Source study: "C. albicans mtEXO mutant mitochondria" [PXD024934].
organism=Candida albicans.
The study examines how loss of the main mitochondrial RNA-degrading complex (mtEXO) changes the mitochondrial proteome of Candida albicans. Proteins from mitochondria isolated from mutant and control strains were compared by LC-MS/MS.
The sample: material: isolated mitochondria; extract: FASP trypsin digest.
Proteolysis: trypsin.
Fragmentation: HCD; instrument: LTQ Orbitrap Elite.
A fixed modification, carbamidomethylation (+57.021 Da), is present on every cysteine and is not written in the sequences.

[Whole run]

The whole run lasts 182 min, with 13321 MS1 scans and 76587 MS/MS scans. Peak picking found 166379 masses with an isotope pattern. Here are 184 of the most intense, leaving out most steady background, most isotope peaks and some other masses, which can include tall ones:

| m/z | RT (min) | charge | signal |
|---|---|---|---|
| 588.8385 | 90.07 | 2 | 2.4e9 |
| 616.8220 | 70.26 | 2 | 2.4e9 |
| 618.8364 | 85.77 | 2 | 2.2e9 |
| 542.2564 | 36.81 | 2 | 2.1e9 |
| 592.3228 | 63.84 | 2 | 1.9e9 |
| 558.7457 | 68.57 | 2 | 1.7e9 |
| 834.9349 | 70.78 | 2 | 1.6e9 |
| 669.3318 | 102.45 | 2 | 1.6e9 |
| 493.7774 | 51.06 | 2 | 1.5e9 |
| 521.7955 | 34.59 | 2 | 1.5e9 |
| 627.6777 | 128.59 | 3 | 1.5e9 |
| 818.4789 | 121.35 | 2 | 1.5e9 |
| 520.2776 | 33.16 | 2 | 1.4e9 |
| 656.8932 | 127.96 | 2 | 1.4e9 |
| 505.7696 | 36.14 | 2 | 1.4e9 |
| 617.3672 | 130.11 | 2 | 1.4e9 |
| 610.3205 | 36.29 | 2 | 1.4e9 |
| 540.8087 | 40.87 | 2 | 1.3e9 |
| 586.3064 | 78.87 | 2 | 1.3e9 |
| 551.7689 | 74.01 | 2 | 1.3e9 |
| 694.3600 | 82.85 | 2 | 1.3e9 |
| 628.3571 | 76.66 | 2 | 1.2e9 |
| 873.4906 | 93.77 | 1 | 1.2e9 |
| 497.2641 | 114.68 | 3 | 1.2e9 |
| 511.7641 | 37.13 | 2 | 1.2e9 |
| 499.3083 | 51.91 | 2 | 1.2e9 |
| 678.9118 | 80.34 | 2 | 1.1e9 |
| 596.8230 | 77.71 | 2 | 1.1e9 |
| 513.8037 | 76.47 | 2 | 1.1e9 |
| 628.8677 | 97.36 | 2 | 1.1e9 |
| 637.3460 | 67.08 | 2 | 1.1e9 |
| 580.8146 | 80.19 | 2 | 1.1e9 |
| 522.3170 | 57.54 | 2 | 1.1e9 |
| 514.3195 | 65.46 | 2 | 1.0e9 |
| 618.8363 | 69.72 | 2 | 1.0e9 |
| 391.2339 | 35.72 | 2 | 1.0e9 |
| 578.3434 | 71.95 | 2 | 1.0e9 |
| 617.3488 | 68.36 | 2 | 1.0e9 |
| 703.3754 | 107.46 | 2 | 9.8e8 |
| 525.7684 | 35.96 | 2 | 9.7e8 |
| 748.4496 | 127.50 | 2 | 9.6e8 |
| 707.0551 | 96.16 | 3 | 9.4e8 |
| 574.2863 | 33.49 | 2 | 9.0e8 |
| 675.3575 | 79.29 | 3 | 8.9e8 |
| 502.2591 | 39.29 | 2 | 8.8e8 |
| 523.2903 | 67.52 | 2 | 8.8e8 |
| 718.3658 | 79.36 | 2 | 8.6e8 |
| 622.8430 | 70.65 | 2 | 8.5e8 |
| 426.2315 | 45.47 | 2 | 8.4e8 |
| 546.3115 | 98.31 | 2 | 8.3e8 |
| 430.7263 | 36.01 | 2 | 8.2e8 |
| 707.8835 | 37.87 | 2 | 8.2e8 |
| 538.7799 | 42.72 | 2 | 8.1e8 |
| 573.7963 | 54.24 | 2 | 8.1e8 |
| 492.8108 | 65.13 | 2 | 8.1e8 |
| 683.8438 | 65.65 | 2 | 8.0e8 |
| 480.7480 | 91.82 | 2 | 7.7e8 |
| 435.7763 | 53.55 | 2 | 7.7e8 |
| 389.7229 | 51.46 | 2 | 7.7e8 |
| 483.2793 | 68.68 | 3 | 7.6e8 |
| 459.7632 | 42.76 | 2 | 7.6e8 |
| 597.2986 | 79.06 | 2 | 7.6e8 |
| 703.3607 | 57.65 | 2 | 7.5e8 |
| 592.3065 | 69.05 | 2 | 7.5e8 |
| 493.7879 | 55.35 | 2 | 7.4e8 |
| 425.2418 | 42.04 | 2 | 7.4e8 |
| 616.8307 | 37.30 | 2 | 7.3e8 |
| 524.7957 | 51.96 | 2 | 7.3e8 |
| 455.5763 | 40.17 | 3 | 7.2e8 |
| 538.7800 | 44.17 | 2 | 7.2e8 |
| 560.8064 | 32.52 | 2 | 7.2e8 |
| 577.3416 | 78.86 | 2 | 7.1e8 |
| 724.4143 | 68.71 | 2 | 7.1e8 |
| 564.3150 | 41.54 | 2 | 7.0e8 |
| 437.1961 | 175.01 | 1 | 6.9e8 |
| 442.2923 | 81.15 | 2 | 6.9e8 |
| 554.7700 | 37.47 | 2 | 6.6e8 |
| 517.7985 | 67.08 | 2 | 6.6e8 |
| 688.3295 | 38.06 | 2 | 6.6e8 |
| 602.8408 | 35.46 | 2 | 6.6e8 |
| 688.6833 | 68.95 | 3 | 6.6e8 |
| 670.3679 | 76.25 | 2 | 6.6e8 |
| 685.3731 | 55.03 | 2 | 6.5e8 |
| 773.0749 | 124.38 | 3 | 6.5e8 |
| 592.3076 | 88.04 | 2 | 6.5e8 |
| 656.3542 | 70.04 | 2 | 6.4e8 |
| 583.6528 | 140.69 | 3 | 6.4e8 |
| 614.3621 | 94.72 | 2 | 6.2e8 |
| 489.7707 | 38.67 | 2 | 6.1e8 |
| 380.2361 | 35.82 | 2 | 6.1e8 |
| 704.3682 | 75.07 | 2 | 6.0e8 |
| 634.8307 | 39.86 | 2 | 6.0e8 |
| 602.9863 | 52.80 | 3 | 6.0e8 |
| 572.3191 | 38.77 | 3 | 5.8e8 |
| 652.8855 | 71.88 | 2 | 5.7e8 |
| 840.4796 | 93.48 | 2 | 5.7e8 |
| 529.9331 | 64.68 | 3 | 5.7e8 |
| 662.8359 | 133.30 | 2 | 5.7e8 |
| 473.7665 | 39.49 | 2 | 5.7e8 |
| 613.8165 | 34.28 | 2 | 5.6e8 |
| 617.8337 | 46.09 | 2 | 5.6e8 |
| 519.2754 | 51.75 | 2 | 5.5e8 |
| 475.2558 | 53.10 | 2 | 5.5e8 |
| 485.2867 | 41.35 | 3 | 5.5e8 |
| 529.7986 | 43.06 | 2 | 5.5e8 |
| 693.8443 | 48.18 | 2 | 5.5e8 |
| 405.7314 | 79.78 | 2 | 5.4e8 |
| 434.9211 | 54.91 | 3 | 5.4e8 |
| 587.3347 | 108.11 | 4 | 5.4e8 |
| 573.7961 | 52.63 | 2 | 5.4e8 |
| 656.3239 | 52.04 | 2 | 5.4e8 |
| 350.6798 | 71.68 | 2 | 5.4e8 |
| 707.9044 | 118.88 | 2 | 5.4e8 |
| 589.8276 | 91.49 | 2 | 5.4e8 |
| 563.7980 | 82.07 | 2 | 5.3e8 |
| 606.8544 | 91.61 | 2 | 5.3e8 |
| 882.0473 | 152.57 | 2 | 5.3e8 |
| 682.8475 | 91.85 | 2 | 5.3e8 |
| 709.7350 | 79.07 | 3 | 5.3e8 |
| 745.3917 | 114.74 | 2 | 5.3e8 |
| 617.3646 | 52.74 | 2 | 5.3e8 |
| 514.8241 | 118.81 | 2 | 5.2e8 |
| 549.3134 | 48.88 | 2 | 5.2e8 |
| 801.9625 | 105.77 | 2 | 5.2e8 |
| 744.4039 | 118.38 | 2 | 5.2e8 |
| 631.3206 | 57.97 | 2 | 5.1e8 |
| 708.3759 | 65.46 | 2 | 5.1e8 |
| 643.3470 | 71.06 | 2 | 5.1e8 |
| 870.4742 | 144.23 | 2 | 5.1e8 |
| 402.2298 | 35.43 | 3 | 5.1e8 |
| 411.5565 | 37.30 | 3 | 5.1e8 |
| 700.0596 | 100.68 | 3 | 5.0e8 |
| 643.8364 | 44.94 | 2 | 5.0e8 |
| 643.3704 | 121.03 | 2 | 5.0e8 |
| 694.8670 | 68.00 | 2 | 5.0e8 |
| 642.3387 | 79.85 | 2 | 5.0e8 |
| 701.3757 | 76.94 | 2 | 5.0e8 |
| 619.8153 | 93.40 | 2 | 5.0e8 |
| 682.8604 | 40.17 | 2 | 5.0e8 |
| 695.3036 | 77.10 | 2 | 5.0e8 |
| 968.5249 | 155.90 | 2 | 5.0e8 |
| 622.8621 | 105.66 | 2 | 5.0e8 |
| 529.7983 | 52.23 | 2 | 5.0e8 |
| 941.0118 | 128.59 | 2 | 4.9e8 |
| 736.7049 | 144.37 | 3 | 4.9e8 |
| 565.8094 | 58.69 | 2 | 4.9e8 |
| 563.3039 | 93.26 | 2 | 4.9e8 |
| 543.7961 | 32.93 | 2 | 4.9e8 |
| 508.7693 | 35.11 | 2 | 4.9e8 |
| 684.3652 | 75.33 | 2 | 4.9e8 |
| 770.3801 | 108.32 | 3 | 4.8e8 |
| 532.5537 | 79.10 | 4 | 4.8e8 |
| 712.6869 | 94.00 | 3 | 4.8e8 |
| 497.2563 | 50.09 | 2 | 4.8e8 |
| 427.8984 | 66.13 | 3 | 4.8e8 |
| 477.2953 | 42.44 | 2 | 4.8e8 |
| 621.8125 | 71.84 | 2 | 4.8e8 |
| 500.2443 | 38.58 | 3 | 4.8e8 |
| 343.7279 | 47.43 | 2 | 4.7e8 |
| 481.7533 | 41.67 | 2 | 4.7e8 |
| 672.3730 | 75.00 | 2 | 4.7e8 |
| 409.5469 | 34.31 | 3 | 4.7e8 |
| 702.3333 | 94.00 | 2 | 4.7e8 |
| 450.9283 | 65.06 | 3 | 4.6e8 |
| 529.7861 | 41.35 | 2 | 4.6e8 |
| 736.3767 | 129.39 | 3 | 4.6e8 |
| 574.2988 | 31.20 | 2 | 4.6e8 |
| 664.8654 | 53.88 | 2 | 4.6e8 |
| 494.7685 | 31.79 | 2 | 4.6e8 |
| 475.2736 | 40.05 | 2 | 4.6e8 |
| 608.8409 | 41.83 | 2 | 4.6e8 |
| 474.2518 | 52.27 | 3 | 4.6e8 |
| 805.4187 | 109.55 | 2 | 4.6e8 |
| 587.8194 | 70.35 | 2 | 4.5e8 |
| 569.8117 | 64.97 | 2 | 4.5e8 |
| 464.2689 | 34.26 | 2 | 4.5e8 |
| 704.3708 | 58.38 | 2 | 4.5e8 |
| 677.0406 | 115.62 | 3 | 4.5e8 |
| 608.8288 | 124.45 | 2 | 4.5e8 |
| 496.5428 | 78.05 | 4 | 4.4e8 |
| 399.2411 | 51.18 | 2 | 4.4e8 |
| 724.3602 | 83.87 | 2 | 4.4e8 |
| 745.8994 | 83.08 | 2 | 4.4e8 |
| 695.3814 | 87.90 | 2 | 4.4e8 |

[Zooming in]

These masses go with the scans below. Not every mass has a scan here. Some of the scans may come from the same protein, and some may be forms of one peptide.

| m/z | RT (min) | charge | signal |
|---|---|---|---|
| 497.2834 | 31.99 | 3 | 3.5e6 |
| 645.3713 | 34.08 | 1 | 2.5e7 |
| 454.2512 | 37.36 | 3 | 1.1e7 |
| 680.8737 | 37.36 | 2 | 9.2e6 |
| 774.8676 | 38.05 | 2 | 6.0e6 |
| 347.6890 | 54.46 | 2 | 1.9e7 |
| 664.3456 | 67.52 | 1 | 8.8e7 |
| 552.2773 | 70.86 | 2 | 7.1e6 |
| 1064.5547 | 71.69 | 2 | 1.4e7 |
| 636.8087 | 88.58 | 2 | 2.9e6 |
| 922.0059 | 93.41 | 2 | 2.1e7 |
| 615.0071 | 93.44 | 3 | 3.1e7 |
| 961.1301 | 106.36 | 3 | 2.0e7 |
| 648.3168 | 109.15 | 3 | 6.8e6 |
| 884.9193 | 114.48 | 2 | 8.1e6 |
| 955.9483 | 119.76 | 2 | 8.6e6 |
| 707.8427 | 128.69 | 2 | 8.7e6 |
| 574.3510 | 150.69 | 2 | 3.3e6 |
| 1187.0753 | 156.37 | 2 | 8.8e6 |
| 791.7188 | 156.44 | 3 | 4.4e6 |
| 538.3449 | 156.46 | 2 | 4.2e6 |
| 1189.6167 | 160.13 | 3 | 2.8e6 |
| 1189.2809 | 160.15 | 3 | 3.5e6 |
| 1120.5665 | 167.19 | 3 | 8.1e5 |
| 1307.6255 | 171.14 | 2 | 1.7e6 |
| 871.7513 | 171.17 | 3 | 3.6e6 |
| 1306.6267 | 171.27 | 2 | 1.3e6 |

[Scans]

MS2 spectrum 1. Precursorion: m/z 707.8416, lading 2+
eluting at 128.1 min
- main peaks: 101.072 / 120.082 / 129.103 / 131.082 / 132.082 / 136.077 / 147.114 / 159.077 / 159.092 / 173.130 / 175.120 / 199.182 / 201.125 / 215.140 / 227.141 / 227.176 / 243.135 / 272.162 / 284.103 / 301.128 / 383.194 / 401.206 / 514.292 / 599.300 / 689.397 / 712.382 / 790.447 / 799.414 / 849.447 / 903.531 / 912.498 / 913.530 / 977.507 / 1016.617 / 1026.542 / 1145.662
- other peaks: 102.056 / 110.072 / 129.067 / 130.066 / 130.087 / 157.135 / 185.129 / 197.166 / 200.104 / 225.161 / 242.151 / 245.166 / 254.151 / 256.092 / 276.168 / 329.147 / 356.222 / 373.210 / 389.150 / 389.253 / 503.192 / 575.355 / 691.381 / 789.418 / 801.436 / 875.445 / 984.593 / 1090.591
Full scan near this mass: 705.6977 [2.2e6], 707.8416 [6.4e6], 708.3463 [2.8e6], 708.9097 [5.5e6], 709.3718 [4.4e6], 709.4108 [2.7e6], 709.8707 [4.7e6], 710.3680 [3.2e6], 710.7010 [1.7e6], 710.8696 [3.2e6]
Labelled peaks:
175.120  y1
599.300  y4
712.382  y5
799.414  y6
912.498  y7
1026.542  y8
389.150  b3
503.192  b4
120.082  imm F
136.077  imm Y
159.092  imm W
Likeliest peptide: SDWNISLFNYR [99%]
From: Threonine dehydratase (ILV1, Q59P56)

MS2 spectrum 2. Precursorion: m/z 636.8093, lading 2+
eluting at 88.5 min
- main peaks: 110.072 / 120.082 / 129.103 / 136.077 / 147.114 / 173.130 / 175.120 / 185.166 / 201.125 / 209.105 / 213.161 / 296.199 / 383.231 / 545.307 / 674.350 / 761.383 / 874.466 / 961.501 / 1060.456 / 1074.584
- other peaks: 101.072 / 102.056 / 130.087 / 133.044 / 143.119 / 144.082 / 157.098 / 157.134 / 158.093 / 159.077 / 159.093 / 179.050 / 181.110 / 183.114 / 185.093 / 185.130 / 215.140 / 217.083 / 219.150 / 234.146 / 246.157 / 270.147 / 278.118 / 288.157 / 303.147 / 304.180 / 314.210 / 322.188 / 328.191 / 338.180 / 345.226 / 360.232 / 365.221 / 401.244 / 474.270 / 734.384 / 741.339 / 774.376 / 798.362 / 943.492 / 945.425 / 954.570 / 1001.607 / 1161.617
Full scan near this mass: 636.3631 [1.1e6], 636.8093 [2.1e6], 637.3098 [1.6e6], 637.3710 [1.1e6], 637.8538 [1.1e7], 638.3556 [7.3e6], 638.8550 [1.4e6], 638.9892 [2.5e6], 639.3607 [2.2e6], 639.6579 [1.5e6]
Labelled peaks:
175.120  y1
741.339  y6
798.362  y7
945.425  y8
1060.456  y9
213.161  b2
328.191  b3
158.093  y1-17
185.166  a2
120.082  imm F
133.044  imm C(cam)
Likeliest peptide: VIDFGSACFTR [99%]
From: Serine/threonine protein kinase (YAK1, A0A1D8PH81)

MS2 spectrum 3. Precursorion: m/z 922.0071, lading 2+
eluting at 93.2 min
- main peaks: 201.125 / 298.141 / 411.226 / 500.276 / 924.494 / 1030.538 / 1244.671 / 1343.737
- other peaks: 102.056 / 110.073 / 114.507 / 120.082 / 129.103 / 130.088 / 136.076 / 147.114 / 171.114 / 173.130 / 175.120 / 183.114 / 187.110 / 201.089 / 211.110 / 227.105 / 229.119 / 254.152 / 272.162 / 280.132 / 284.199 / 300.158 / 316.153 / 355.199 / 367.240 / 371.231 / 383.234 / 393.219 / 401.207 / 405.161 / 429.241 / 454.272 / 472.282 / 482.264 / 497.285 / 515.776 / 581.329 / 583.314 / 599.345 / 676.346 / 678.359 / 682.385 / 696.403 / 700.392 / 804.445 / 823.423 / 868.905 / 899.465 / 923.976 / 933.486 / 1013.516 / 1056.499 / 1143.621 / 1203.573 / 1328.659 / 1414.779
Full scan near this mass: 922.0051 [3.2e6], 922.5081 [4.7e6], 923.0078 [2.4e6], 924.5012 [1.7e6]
Labelled peaks:
175.120  y1
676.346  y6
804.445  y7
933.486  y8
1030.538  y9
515.776  y9(2+)
1143.621  y10
1244.671  y11
1343.737  y12
1414.779  y13
229.119  b2
316.153  b3
429.241  b4
500.276  b5
599.345  b6
700.392  b7
1013.516  y9-17
211.110  b2-18
298.141  b3-18
411.226  b4-18
482.264  b5-18
581.329  b6-18
682.385  b7-18
102.056  a1
201.125  a2
472.282  a5
171.114  internal AV
187.110  internal VS
227.105  internal PE
254.152  internal SLA-18
272.162  internal SLA
284.199  internal LAV
355.199  internal PEK
371.231  internal VSLA
120.082  imm F
Likeliest peptide: EVSLAVTIPEKPGEFAR [99%]
From: Threonine dehydratase (ILV1, Q59P56)

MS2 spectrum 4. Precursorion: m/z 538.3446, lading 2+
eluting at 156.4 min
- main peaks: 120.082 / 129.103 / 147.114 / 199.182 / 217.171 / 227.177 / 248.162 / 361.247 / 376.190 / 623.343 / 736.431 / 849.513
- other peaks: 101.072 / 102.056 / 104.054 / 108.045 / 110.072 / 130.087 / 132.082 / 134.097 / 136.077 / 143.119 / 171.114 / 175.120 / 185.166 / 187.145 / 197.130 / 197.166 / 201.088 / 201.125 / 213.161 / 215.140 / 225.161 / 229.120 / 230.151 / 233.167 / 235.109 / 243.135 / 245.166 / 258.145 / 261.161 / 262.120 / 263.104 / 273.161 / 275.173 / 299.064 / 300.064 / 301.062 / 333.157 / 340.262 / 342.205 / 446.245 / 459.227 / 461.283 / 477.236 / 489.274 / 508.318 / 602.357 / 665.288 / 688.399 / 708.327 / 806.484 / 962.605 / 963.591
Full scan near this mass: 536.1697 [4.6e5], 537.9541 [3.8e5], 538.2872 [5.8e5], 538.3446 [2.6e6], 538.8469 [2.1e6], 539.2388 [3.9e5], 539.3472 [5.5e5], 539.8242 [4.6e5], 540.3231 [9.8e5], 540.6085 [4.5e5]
Labelled peaks:
147.114  y1
248.162  y2
361.247  y3
508.318  y4
623.343  y5
736.431  y6
849.513  y7
962.605  y8
227.177  b2
340.262  b3
129.103  y1-18
130.087  y1-17
230.151  y2-18
199.182  a2
187.145  internal LT-28
197.130  internal LT-18
201.125  internal ID-28
215.140  internal LT
229.120  internal ID
233.167  internal FL-28
235.109  internal DF-28
261.161  internal FL
263.104  internal DF
342.205  internal LID
376.190  internal IDF
477.236  internal DFLT
489.274  internal LIDF
120.082  imm F
Likeliest peptide: LLLIDFLTK [99%]
From: Serine/threonine protein kinase (YAK1, A0A1D8PH81)

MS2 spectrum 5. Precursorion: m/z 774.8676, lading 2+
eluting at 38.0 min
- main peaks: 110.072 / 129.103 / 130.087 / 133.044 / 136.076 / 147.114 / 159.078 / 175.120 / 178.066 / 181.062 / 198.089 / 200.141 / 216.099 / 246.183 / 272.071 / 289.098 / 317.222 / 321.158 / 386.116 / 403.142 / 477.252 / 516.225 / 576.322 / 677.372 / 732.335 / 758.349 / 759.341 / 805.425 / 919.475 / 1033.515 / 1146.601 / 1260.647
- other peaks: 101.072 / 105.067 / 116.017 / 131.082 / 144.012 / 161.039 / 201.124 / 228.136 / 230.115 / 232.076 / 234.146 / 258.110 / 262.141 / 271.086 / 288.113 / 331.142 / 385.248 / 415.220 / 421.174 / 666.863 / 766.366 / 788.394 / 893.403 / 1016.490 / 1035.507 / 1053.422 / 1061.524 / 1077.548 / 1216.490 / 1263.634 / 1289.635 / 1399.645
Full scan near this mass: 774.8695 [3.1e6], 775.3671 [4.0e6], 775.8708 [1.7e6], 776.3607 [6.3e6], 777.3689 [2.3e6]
Labelled peaks:
147.114  y1
246.183  y2
317.222  y3
477.252  y4
576.322  y5
677.372  y6
805.425  y7
919.475  y8
1033.515  y9
1146.601  y10
1260.647  y11
289.098  b2
403.142  b3
516.225  b4
129.103  y1-18
130.087  y1-17
1016.490  y9-17
271.086  b2-18
272.071  b2-17
386.116  b3-17
133.044  a1
766.366  precursor-17(2+)
200.141  internal NL-28
201.124  internal TV
228.136  internal NL
230.115  internal QT
232.076  internal CA
101.072  imm Q
Likeliest peptide: CQNLNNQTVCAVK [99%]
From: Serine/threonine protein kinase (YAK1, A0A1D8PH81)

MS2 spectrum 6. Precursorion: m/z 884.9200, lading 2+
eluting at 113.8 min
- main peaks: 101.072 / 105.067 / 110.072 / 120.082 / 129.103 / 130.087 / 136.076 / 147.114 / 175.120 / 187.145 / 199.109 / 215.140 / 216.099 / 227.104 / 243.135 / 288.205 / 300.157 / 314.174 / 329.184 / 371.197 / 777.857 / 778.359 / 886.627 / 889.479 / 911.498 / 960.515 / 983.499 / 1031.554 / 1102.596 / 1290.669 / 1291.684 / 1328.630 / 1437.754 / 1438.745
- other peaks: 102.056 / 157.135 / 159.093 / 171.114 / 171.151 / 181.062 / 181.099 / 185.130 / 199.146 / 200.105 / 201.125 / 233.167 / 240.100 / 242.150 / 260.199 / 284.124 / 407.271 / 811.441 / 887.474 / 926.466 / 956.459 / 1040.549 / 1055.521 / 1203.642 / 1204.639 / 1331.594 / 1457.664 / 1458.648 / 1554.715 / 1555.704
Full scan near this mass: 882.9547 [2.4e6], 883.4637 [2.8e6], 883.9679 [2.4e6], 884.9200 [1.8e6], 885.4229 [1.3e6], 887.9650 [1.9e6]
Labelled peaks:
147.114  y1
260.199  y2
407.271  y3
811.441  y6
926.466  y7
1055.521  y8
1457.664  y12
1554.715  y13
777.857  y13(2+)
215.140  b2
129.103  y1-18
130.087  y1-17
187.145  a2
284.124  internal PEG
101.072  imm Q
102.056  imm E
120.082  imm F
778.359  y13(2+) 13C
Likeliest peptide: TLPEGSEEDFQEFLK [99%]
From: Threonine dehydratase (ILV1, Q59P56)

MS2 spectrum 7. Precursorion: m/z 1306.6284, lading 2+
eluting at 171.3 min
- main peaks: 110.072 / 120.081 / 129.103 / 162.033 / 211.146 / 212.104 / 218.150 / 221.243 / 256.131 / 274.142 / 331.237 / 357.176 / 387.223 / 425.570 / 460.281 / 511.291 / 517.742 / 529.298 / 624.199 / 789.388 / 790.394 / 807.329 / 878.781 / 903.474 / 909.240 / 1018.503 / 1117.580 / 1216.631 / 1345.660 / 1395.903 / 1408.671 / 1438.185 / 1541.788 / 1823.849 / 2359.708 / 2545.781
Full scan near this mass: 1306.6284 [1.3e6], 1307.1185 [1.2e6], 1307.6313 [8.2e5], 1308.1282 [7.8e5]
Labelled peaks:
218.150  y2
331.237  y3
460.281  y4
790.394  y7
903.474  y8
1018.503  y9
1117.580  y10
1216.631  y11
1345.660  y12
1823.849  y16
274.142  b3
387.223  b4
529.298  b6
789.388  b8
129.103  y1-18
256.131  b3-18
511.291  b6-18
357.176  internal NEL
120.081  imm F
Likeliest peptide: SSVIAAMENCGFEVVDISENELAK [90%]
From: Threonine dehydratase (ILV1, Q59P56)

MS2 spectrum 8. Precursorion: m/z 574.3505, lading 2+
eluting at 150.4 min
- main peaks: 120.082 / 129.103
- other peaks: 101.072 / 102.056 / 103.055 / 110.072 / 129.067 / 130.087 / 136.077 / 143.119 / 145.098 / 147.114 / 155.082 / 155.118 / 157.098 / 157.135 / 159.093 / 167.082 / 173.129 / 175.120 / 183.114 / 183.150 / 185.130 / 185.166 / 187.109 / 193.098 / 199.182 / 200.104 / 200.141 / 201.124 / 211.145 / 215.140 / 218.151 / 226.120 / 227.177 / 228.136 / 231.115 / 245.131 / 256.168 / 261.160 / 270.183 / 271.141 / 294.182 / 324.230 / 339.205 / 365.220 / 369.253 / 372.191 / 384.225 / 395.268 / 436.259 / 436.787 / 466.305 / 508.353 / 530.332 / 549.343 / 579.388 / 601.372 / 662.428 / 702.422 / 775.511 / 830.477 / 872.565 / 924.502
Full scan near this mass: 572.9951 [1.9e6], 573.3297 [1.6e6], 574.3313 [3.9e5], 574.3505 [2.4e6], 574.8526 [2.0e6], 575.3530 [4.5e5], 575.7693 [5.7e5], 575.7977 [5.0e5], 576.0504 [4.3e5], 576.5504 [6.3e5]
Labelled peaks:
147.114  y1
294.182  y2
365.220  y3
436.259  y4
549.343  y5
662.428  y6
775.511  y7
872.565  y8
436.787  y8(2+)
129.067  b2
129.103  y1-18
130.087  y1-17
101.072  a2
157.135  internal IA-28
183.150  internal PL-28
185.130  internal IA
199.182  internal LL-28
211.145  internal PL
227.177  internal LL
245.131  internal FP
256.168  internal IAA
324.230  internal PLL
369.253  internal LIAA
508.353  internal PLLIA
579.388  internal PLLIAA
120.082  imm F
Likeliest peptide: GAFPLLIAAFK [99%]
From: 5'-3' exoribonuclease 1 (KEM1, A0A1D8PFP3)
Probably co-isolated: GVINIVSGFGATAGAAIAK [z=3] - b2 157.098, y2 218.151, b3 270.183, b4 384.225, y6 530.332, y7 601.372, y8 702.422, y10 830.477

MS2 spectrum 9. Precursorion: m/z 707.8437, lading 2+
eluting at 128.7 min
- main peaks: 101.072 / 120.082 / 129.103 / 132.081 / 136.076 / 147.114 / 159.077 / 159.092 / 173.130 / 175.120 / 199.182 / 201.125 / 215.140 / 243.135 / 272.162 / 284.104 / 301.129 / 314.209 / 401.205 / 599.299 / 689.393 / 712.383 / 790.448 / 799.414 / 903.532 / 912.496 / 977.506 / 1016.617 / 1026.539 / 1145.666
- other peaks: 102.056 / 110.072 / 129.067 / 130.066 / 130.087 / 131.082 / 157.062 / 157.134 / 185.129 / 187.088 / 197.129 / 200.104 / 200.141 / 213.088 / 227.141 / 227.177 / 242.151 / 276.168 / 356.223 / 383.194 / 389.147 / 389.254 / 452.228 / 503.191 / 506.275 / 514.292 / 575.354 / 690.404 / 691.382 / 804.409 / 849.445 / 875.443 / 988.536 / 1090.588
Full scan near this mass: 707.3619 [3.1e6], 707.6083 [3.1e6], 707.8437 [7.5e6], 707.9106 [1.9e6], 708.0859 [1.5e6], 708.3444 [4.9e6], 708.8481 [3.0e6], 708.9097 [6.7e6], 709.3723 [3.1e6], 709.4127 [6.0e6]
Same precursor as scan 1. Shared peaks include scan 1's b3, b4, y1, y4, y5, y6, y7 and y8.
Labelled peaks:
175.120  y1
452.228  y3
599.299  y4
712.383  y5
799.414  y6
912.496  y7
1026.539  y8
389.147  b3
503.191  b4
314.209  internal ISL
120.082  imm F
136.076  imm Y
159.092  imm W
Likeliest peptide: SDWNISLFNYR [99%]
From: Threonine dehydratase (ILV1, Q59P56)

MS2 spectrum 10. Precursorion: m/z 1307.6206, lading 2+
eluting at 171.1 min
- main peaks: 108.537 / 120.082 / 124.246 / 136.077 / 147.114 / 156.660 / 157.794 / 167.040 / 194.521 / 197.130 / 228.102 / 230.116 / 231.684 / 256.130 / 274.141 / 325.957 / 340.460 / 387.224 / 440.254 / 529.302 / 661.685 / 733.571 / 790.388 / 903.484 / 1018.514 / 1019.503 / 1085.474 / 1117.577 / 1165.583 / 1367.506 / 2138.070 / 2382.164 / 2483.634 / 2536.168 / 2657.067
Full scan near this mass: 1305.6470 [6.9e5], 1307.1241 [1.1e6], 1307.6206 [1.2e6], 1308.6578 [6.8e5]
Labelled peaks:
147.114  y1
790.388  y7
903.484  y8
1018.514  y9
1117.577  y10
274.141  b3
387.224  b4
529.302  b6
256.130  b3-18
440.254  b5-18
120.082  imm F
Likeliest peptide: SSVIAAMENCGFEVVDISENELAK at M+2 [75%]; or SSVIAAMEN[Deamidated]CGFEVVDISENELAK at M+1 [15%]
Deamidation and a 13C precursor both add about 1 Da.
From: Threonine dehydratase (ILV1, Q59P56)

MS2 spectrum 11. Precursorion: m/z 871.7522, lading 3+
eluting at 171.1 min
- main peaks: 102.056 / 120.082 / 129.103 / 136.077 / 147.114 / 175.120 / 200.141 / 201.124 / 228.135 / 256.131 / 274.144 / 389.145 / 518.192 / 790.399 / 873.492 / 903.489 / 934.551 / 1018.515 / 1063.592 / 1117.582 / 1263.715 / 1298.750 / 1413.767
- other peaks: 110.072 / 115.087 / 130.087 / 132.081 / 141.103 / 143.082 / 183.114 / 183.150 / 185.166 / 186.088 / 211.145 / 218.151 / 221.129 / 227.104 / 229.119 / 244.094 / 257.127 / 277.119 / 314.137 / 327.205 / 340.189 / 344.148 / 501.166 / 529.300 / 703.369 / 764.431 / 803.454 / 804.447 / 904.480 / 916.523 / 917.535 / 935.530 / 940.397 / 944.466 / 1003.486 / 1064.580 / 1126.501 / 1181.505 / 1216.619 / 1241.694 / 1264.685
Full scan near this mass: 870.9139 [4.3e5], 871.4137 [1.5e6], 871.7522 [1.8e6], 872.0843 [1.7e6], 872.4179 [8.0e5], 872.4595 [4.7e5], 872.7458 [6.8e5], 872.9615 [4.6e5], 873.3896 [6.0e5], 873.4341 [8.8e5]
Labelled peaks:
147.114  y1
218.151  y2
703.369  y6
790.399  y7
903.489  y8
1018.515  y9
1117.582  y10
274.144  b3
529.300  b6
129.103  y1-18
130.087  y1-17
200.141  y2-18
201.124  y2-17
256.131  b3-18
102.056  imm E
120.082  imm F
Likeliest peptide: SSVIAAMENCGFEVVDISENELAK at M+1 [90%]
From: Threonine dehydratase (ILV1, Q59P56)

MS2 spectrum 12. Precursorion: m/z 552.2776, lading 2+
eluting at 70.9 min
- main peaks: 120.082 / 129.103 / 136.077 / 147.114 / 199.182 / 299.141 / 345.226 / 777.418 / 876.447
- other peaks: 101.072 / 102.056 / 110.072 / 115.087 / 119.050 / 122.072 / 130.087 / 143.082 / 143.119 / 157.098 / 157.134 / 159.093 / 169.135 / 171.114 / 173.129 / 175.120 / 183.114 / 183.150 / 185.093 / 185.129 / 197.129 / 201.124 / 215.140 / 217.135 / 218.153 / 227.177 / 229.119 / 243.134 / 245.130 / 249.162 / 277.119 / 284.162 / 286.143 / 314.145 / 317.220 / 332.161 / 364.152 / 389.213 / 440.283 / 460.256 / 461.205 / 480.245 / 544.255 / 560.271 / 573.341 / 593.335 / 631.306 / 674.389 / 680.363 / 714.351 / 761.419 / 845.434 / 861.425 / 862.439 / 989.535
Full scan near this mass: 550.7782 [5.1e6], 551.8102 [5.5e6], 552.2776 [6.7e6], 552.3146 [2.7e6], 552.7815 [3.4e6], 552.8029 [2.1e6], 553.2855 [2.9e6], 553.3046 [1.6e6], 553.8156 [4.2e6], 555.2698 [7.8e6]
Labelled peaks:
147.114  y1
218.153  y2
317.220  y3
593.335  y5
680.363  y6
777.418  y7
389.213  y7(2+)
129.103  y1-18
130.087  y1-17
201.124  y2-17
299.141  a2
143.119  internal VA-28
157.098  internal PS-28
171.114  internal VA
185.093  internal PS
229.119  internal EV
277.119  internal FE
332.161  internal PSF
364.152  internal SFE
461.205  internal PSFE
560.271  internal PSFEV
102.056  imm E
120.082  imm F
136.077  imm Y
Likeliest peptide: YYPSFEVAK [99%]
From: 5'-3' exoribonuclease 1 (KEM1, A0A1D8PFP3)

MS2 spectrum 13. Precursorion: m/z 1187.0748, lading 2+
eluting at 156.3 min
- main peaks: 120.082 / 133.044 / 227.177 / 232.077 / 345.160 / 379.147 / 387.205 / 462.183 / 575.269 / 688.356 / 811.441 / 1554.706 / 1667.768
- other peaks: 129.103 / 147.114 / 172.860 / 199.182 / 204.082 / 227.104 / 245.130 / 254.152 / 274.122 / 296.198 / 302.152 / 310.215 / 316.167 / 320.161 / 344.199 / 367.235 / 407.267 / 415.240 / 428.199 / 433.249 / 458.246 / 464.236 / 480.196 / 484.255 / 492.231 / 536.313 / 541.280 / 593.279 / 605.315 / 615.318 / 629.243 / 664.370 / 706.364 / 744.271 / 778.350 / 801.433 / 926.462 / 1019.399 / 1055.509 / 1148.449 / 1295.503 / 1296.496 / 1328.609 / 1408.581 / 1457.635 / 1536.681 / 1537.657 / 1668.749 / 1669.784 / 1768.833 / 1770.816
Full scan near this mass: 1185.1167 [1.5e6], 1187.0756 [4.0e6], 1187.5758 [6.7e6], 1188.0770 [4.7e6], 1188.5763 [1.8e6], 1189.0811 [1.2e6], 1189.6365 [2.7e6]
Compared with scan 6, the neutral mass is about 604.31 Da heavier. The peaks in common include scan 6's y1, y3, y6, y7, y8, y12 and y13.
Labelled peaks:
147.114  y1
407.267  y3
536.313  y4
664.370  y5
811.441  y6
926.462  y7
1055.509  y8
1328.609  y11
1457.635  y12
1554.706  y13
1667.768  y14
1768.833  y15
227.177  b2
387.205  b3
458.246  b4
605.315  b5
706.364  b6
129.103  y1-18
1536.681  y13-18
688.356  b6-18
801.433  b7-18
199.182  a2
204.082  internal CA-28
227.104  internal PE
232.077  internal CA
274.122  internal LC
302.152  internal AFT-18
320.161  internal AFT
345.160  internal LCA
379.147  internal CAF
433.249  internal AFTL
480.196  internal CAFT
492.231  internal LCAF
629.243  internal PEGSEE
120.082  imm F
133.044  imm C(cam)
Likeliest peptide: ILCAFTLPEGSEEDFQEFLK [99%]
From: Threonine dehydratase (ILV1, Q59P56)

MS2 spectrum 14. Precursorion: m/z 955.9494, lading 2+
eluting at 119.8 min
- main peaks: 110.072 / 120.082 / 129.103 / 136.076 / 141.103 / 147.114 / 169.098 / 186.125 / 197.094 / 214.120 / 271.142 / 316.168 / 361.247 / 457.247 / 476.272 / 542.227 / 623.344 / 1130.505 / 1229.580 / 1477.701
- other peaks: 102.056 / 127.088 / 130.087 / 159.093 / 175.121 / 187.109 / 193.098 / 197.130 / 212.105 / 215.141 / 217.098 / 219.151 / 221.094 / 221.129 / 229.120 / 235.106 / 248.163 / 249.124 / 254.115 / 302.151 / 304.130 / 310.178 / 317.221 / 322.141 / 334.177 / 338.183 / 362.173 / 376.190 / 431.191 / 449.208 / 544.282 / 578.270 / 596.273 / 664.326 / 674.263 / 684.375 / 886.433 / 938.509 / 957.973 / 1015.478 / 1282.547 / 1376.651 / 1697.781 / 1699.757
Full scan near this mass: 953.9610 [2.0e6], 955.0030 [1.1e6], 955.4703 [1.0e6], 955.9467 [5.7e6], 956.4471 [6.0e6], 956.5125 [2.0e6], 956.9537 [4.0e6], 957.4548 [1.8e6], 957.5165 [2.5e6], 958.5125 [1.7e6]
Labelled peaks:
147.114  y1
310.178  y2
457.247  y3
684.375  y5
886.433  y7
1015.478  y8
1130.505  y9
1229.580  y10
1376.651  y11
1477.701  y12
1697.781  y14
214.120  b2
271.142  b3
129.103  y1-18
130.087  y1-17
197.094  b2-17
254.115  b3-17
186.125  a2
193.098  internal GY-28
221.094  internal GY
221.129  internal TF-28
249.124  internal TF
304.130  internal GYT-18
322.141  internal GYT
362.173  internal FVD
102.056  imm E
120.082  imm F
136.076  imm Y
Likeliest peptide: NVGYTFVDESDNIFYK [99%]
From: Threonine dehydratase (ILV1, Q59P56)

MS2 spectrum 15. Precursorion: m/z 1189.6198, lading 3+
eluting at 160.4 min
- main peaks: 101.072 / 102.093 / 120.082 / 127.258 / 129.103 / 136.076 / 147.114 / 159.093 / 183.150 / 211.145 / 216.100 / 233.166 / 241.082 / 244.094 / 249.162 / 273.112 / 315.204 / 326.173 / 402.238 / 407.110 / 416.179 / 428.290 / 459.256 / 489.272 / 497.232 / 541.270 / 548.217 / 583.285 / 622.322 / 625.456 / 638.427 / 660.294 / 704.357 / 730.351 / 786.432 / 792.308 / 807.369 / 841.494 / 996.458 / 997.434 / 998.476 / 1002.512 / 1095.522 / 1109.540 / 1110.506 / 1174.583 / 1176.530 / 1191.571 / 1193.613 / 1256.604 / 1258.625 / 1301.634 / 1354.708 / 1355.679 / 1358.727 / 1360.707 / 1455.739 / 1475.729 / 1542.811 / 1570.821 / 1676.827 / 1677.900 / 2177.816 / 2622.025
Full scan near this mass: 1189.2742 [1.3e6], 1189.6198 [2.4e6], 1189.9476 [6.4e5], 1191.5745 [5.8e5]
Labelled peaks:
147.114  y1
315.204  y3
402.238  y4
459.256  y5
622.322  y6
996.458  y10
1109.540  y11
1256.604  y12
1355.679  y13
841.494  b7
1570.821  b13
129.103  y1-18
807.369  y8-17
1191.571  y22-17(2+)
249.162  a2
183.150  internal PL-28
211.145  internal PL
216.100  internal SQ
244.094  internal DQ
326.173  internal PID
101.072  imm Q
120.082  imm F
136.076  imm Y
Likeliest peptide: YLTRPPLPIDQEFPIDSQVVFLGDMAYGSPAK at M+2 [90%]
From: 5'-3' exoribonuclease 1 (KEM1, A0A1D8PFP3)

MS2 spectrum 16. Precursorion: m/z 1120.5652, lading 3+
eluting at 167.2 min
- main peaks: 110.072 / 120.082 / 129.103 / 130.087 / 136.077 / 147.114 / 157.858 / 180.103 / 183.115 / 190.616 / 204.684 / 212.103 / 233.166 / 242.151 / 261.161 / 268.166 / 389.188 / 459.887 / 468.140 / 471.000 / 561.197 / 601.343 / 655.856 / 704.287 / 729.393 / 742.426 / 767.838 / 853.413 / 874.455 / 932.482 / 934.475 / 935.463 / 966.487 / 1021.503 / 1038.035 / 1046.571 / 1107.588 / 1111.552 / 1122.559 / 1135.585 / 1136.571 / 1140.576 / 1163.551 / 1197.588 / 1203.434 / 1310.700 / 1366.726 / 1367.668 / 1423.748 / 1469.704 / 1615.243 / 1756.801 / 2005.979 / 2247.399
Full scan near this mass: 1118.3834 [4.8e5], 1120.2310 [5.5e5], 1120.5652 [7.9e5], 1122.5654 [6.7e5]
Labelled peaks: none made
Likeliest peptide: none found

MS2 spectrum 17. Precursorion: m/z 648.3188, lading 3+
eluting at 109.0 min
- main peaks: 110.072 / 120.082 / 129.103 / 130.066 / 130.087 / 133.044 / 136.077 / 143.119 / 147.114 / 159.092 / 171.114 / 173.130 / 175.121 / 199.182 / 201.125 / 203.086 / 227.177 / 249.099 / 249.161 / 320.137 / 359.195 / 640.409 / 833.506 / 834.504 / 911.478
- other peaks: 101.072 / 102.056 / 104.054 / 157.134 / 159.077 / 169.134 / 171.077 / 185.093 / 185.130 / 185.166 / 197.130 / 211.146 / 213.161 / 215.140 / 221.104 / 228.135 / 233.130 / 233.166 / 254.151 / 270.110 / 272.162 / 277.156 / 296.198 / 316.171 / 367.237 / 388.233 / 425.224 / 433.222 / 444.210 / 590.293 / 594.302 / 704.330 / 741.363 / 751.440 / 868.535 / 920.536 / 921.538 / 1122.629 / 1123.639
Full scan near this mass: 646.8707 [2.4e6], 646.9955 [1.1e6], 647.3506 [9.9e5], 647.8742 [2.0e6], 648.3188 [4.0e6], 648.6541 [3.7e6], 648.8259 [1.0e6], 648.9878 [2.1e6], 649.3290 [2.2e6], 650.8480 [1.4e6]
Labelled peaks:
147.114  y1
359.195  y3
741.363  y13(2+)
201.125  b2
129.103  y1-18
130.087  y1-17
173.130  a2
102.056  imm E
110.072  imm H
133.044  imm C(cam)
Likeliest peptide: SLCTSINEVICHGIPDK [30%]
From: Methionine aminopeptidase (CAALFM_C406850CA, A0A1D8PMP9), if the peptide is right

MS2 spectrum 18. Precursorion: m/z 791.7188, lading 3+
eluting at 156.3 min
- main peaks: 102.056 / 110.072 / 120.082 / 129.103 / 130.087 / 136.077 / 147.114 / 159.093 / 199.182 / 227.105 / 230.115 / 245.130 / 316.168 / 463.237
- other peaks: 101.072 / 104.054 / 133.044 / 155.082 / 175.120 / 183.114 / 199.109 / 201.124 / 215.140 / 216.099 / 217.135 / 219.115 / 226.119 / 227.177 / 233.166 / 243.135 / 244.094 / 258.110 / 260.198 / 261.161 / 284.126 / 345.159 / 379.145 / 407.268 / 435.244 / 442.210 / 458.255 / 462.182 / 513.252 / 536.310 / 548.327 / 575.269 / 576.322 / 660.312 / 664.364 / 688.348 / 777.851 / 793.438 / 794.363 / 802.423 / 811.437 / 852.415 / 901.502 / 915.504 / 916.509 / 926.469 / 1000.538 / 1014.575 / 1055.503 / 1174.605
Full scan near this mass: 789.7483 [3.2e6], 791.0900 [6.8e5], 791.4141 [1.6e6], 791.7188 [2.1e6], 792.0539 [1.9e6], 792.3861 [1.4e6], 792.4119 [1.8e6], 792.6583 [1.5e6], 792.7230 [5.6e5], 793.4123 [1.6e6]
The same neutral mass as scan 13, in a different charge state and at about the same time. Shared peaks include that scan's b2, y1, y3, y4, y5, y6, y7 and y8.
Labelled peaks:
147.114  y1
260.198  y2
407.268  y3
536.310  y4
664.364  y5
811.437  y6
926.469  y7
1055.503  y8
777.851  y13(2+)
227.177  b2
916.509  b8
129.103  y1-18
130.087  y1-17
793.438  y6-18
688.348  b6-18
199.182  a2
284.126  internal PEG
345.159  internal LCA
379.145  internal CAF
101.072  imm Q
102.056  imm E
120.082  imm F
133.044  imm C(cam)
Likeliest peptide: ILCAFTLPEGSEEDFQEFLK [99%]
From: Threonine dehydratase (ILV1, Q59P56)

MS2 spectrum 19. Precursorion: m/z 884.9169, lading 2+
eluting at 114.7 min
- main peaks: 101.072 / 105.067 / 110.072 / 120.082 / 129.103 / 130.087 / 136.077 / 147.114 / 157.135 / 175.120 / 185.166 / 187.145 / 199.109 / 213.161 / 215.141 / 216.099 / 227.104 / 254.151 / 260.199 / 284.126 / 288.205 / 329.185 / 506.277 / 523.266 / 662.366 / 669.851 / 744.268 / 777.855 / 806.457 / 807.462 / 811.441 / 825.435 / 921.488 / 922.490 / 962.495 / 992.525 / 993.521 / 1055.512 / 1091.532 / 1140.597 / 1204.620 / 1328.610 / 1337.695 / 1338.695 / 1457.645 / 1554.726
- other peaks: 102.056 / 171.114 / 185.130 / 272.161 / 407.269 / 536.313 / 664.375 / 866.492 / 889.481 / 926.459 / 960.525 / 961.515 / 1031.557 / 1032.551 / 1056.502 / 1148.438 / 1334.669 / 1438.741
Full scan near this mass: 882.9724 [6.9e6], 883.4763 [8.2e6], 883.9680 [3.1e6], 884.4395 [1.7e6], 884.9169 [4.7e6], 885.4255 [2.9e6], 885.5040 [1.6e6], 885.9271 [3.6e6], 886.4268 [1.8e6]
The same precursor as scan 6. Recurring here: that scan's y2, y3, y6, y7, y8, y12, y13 and y13(2+).
Labelled peaks:
147.114  y1
260.199  y2
407.269  y3
536.313  y4
664.375  y5
811.441  y6
926.459  y7
1055.512  y8
1328.610  y11
1457.645  y12
1554.726  y13
777.855  y13(2+)
215.141  b2
129.103  y1-18
130.087  y1-17
187.145  a2
284.126  internal PEG
101.072  imm Q
102.056  imm E
120.082  imm F
Likeliest peptide: TLPEGSEEDFQEFLK [99%]
From: Threonine dehydratase (ILV1, Q59P56)

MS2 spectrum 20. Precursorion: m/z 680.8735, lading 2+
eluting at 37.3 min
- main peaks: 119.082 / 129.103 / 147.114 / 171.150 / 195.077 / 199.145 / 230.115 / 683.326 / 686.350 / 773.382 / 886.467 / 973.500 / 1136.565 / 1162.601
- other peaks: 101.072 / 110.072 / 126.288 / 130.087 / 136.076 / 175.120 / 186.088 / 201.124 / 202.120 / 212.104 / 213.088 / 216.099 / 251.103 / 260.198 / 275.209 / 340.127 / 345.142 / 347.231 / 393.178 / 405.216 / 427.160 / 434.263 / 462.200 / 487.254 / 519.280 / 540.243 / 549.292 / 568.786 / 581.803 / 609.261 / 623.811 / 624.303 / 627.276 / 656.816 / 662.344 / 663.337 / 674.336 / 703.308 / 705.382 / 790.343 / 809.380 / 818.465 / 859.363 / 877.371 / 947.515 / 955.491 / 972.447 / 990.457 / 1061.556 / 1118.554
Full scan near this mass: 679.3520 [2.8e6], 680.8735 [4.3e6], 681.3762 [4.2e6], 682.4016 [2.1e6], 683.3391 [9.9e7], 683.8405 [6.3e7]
Labelled peaks:
147.114  y1
275.209  y2
519.280  y4
705.382  y6
818.465  y7
947.515  y8
1061.556  y9
1162.601  y10
581.803  y10(2+)
199.145  b2
129.103  y1-18
130.087  y1-17
171.150  a2
Likeliest peptide: VVTNELSVEDKK [99%]
From: 5'-3' exoribonuclease 1 (KEM1, A0A1D8PFP3)

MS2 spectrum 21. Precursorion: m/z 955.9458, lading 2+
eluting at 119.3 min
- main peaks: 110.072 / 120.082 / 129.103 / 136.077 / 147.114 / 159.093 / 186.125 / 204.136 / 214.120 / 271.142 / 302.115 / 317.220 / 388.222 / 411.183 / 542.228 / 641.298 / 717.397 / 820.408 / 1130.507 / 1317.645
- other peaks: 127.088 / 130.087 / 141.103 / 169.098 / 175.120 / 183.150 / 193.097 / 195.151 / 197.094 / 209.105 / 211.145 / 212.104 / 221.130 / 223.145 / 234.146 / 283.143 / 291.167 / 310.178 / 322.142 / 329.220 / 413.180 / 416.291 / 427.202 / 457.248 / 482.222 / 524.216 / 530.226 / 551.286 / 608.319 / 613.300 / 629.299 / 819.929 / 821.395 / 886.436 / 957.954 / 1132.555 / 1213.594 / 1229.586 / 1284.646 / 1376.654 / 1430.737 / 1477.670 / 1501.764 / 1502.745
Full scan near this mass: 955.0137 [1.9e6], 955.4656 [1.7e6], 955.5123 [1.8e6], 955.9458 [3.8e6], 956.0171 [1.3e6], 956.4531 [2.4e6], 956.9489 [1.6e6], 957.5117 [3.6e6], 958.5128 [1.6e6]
The same precursor as scan 14. The peaks in common include that scan's b3, y1, y2, y3, y7, y9, y10 and y11.
Labelled peaks:
147.114  y1
310.178  y2
457.248  y3
886.436  y7
1130.507  y9
1229.586  y10
1376.654  y11
214.120  b2
271.142  b3
129.103  y1-18
130.087  y1-17
197.094  b2-17
186.125  a2
322.142  internal GYT
120.082  imm F
136.077  imm Y
Likeliest peptide: NVGYTFVDESDNIFYK [99%]
From: Threonine dehydratase (ILV1, Q59P56)

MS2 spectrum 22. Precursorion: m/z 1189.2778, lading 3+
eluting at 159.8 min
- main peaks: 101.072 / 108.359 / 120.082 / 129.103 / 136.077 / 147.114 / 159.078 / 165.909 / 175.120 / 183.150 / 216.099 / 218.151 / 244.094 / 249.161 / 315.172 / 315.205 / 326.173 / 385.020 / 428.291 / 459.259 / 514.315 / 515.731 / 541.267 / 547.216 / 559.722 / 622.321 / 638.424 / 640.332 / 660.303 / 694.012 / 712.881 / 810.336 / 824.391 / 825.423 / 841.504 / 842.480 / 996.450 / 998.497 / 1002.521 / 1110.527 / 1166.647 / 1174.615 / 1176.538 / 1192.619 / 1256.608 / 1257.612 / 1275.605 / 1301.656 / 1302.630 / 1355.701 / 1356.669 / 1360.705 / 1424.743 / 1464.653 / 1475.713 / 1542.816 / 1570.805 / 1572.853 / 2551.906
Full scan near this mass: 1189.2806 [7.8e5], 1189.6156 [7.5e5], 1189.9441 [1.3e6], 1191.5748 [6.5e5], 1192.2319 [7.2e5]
Labelled peaks:
147.114  y1
218.151  y2
315.205  y3
459.259  y5
622.321  y6
824.391  y8
996.450  y10
1256.608  y12
841.504  b7
1166.647  b10
1424.743  b12
712.881  b12(2+)
129.103  y1-18
249.161  a2
326.173  internal PID
541.267  internal PIDSQ
640.332  internal PIDSQV
101.072  imm Q
120.082  imm F
136.077  imm Y
1257.612  y12 13C
Likeliest peptide: YLTRPPLPIDQ[Deamidated]EFPIDSQVVFLGDMAYGSPAK [80%]
From: 5'-3' exoribonuclease 1 (KEM1, A0A1D8PFP3), if the peptide is right

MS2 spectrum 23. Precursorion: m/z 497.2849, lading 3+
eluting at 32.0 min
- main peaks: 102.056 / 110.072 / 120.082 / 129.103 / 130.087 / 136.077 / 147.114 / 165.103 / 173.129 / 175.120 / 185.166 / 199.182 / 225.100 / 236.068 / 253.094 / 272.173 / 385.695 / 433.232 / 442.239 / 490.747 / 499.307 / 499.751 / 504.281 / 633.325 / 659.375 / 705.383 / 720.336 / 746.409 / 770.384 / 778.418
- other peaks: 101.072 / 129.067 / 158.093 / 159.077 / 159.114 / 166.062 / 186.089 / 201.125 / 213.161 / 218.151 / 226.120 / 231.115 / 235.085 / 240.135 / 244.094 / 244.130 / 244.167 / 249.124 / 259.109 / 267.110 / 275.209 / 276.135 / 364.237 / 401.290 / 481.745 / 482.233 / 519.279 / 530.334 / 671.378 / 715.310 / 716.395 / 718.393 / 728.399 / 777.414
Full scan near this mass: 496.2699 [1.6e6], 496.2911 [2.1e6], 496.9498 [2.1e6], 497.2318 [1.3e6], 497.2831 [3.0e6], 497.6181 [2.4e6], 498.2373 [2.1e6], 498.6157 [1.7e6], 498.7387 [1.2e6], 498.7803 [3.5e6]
Labelled peaks:
147.114  y1
275.209  y2
519.279  y4
705.383  y6
671.378  b6
129.103  y1-18
130.087  y1-17
102.056  imm E
Likeliest peptide: KVVTNELSVEDKK at M+1 [75%]
From: 5'-3' exoribonuclease 1 (KEM1, A0A1D8PFP3), if the peptide is right

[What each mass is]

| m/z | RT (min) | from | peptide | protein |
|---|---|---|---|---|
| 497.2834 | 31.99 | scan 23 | KVVTNELSVEDKK at M+1 (uncertain) | KEM1, if the peptide is right |
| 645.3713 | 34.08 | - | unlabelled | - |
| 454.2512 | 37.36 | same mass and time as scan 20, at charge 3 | VVTNELSVEDKK | KEM1 |
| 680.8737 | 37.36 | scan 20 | VVTNELSVEDKK | KEM1 |
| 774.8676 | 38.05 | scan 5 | CQNLNNQTVCAVK | YAK1 |
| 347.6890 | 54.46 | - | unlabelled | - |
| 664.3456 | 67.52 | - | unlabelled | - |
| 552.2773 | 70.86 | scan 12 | YYPSFEVAK | KEM1 |
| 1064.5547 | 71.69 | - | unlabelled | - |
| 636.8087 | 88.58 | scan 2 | VIDFGSACFTR | YAK1 |
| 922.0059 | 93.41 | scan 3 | EVSLAVTIPEKPGEFAR | ILV1 |
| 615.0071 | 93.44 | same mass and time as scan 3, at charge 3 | EVSLAVTIPEKPGEFAR | ILV1 |
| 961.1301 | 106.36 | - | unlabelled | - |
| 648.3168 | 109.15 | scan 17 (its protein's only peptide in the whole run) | SLCTSINEVICHGIPDK (only a guess) | Methionine aminopeptidase (A0A1D8PMP9), if the peptide is right (rests on one peptide) |
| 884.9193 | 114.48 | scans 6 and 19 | TLPEGSEEDFQEFLK | ILV1 |
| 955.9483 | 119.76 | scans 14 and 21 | NVGYTFVDESDNIFYK | ILV1 |
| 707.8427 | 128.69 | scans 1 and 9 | SDWNISLFNYR | ILV1 |
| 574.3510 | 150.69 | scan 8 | GAFPLLIAAFK | KEM1 |
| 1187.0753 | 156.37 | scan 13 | ILCAFTLPEGSEEDFQEFLK | ILV1 |
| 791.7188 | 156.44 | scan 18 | ILCAFTLPEGSEEDFQEFLK | ILV1 |
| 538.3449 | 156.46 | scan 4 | LLLIDFLTK | YAK1 |
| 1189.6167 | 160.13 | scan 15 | YLTRPPLPIDQEFPIDSQVVFLGDMAYGSPAK at M+2 | KEM1 |
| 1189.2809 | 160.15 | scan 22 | YLTRPPLPIDQ[Deamidated]EFPIDSQVVFLGDMAYGSPAK (uncertain) | KEM1, if the peptide is right |
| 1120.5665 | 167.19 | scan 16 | unlabelled | - |
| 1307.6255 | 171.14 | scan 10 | SSVIAAMENCGFEVVDISENELAK at M+2 (uncertain) | ILV1 |
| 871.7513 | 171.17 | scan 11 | SSVIAAMENCGFEVVDISENELAK at M+1 | ILV1 |
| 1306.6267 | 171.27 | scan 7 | SSVIAAMENCGFEVVDISENELAK | ILV1 |

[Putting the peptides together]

- Scans 1, 3, 6, 7, 9, 10, 11, 13, 14, 18, 19 and 21: 6 peptides of Threonine dehydratase (ILV1, Q59P56). These scans cover residues 390-406, 445-468, 510-520 and 529-564 of its 569 residues.
- Scans 2, 4 and 5: 3 peptides of Serine/threonine protein kinase (YAK1, A0A1D8PH81). These scans cover residues 447-459, 572-582 and 772-780 of its 809 residues.
- Scans 8, 12, 15 and 20: 4 peptides of 5'-3' exoribonuclease 1 (KEM1, A0A1D8PFP3). These scans cover residues 304-314, 835-846, 917-948 and 988-996 of its 1504 residues. Scans 22 and 23 may belong here too.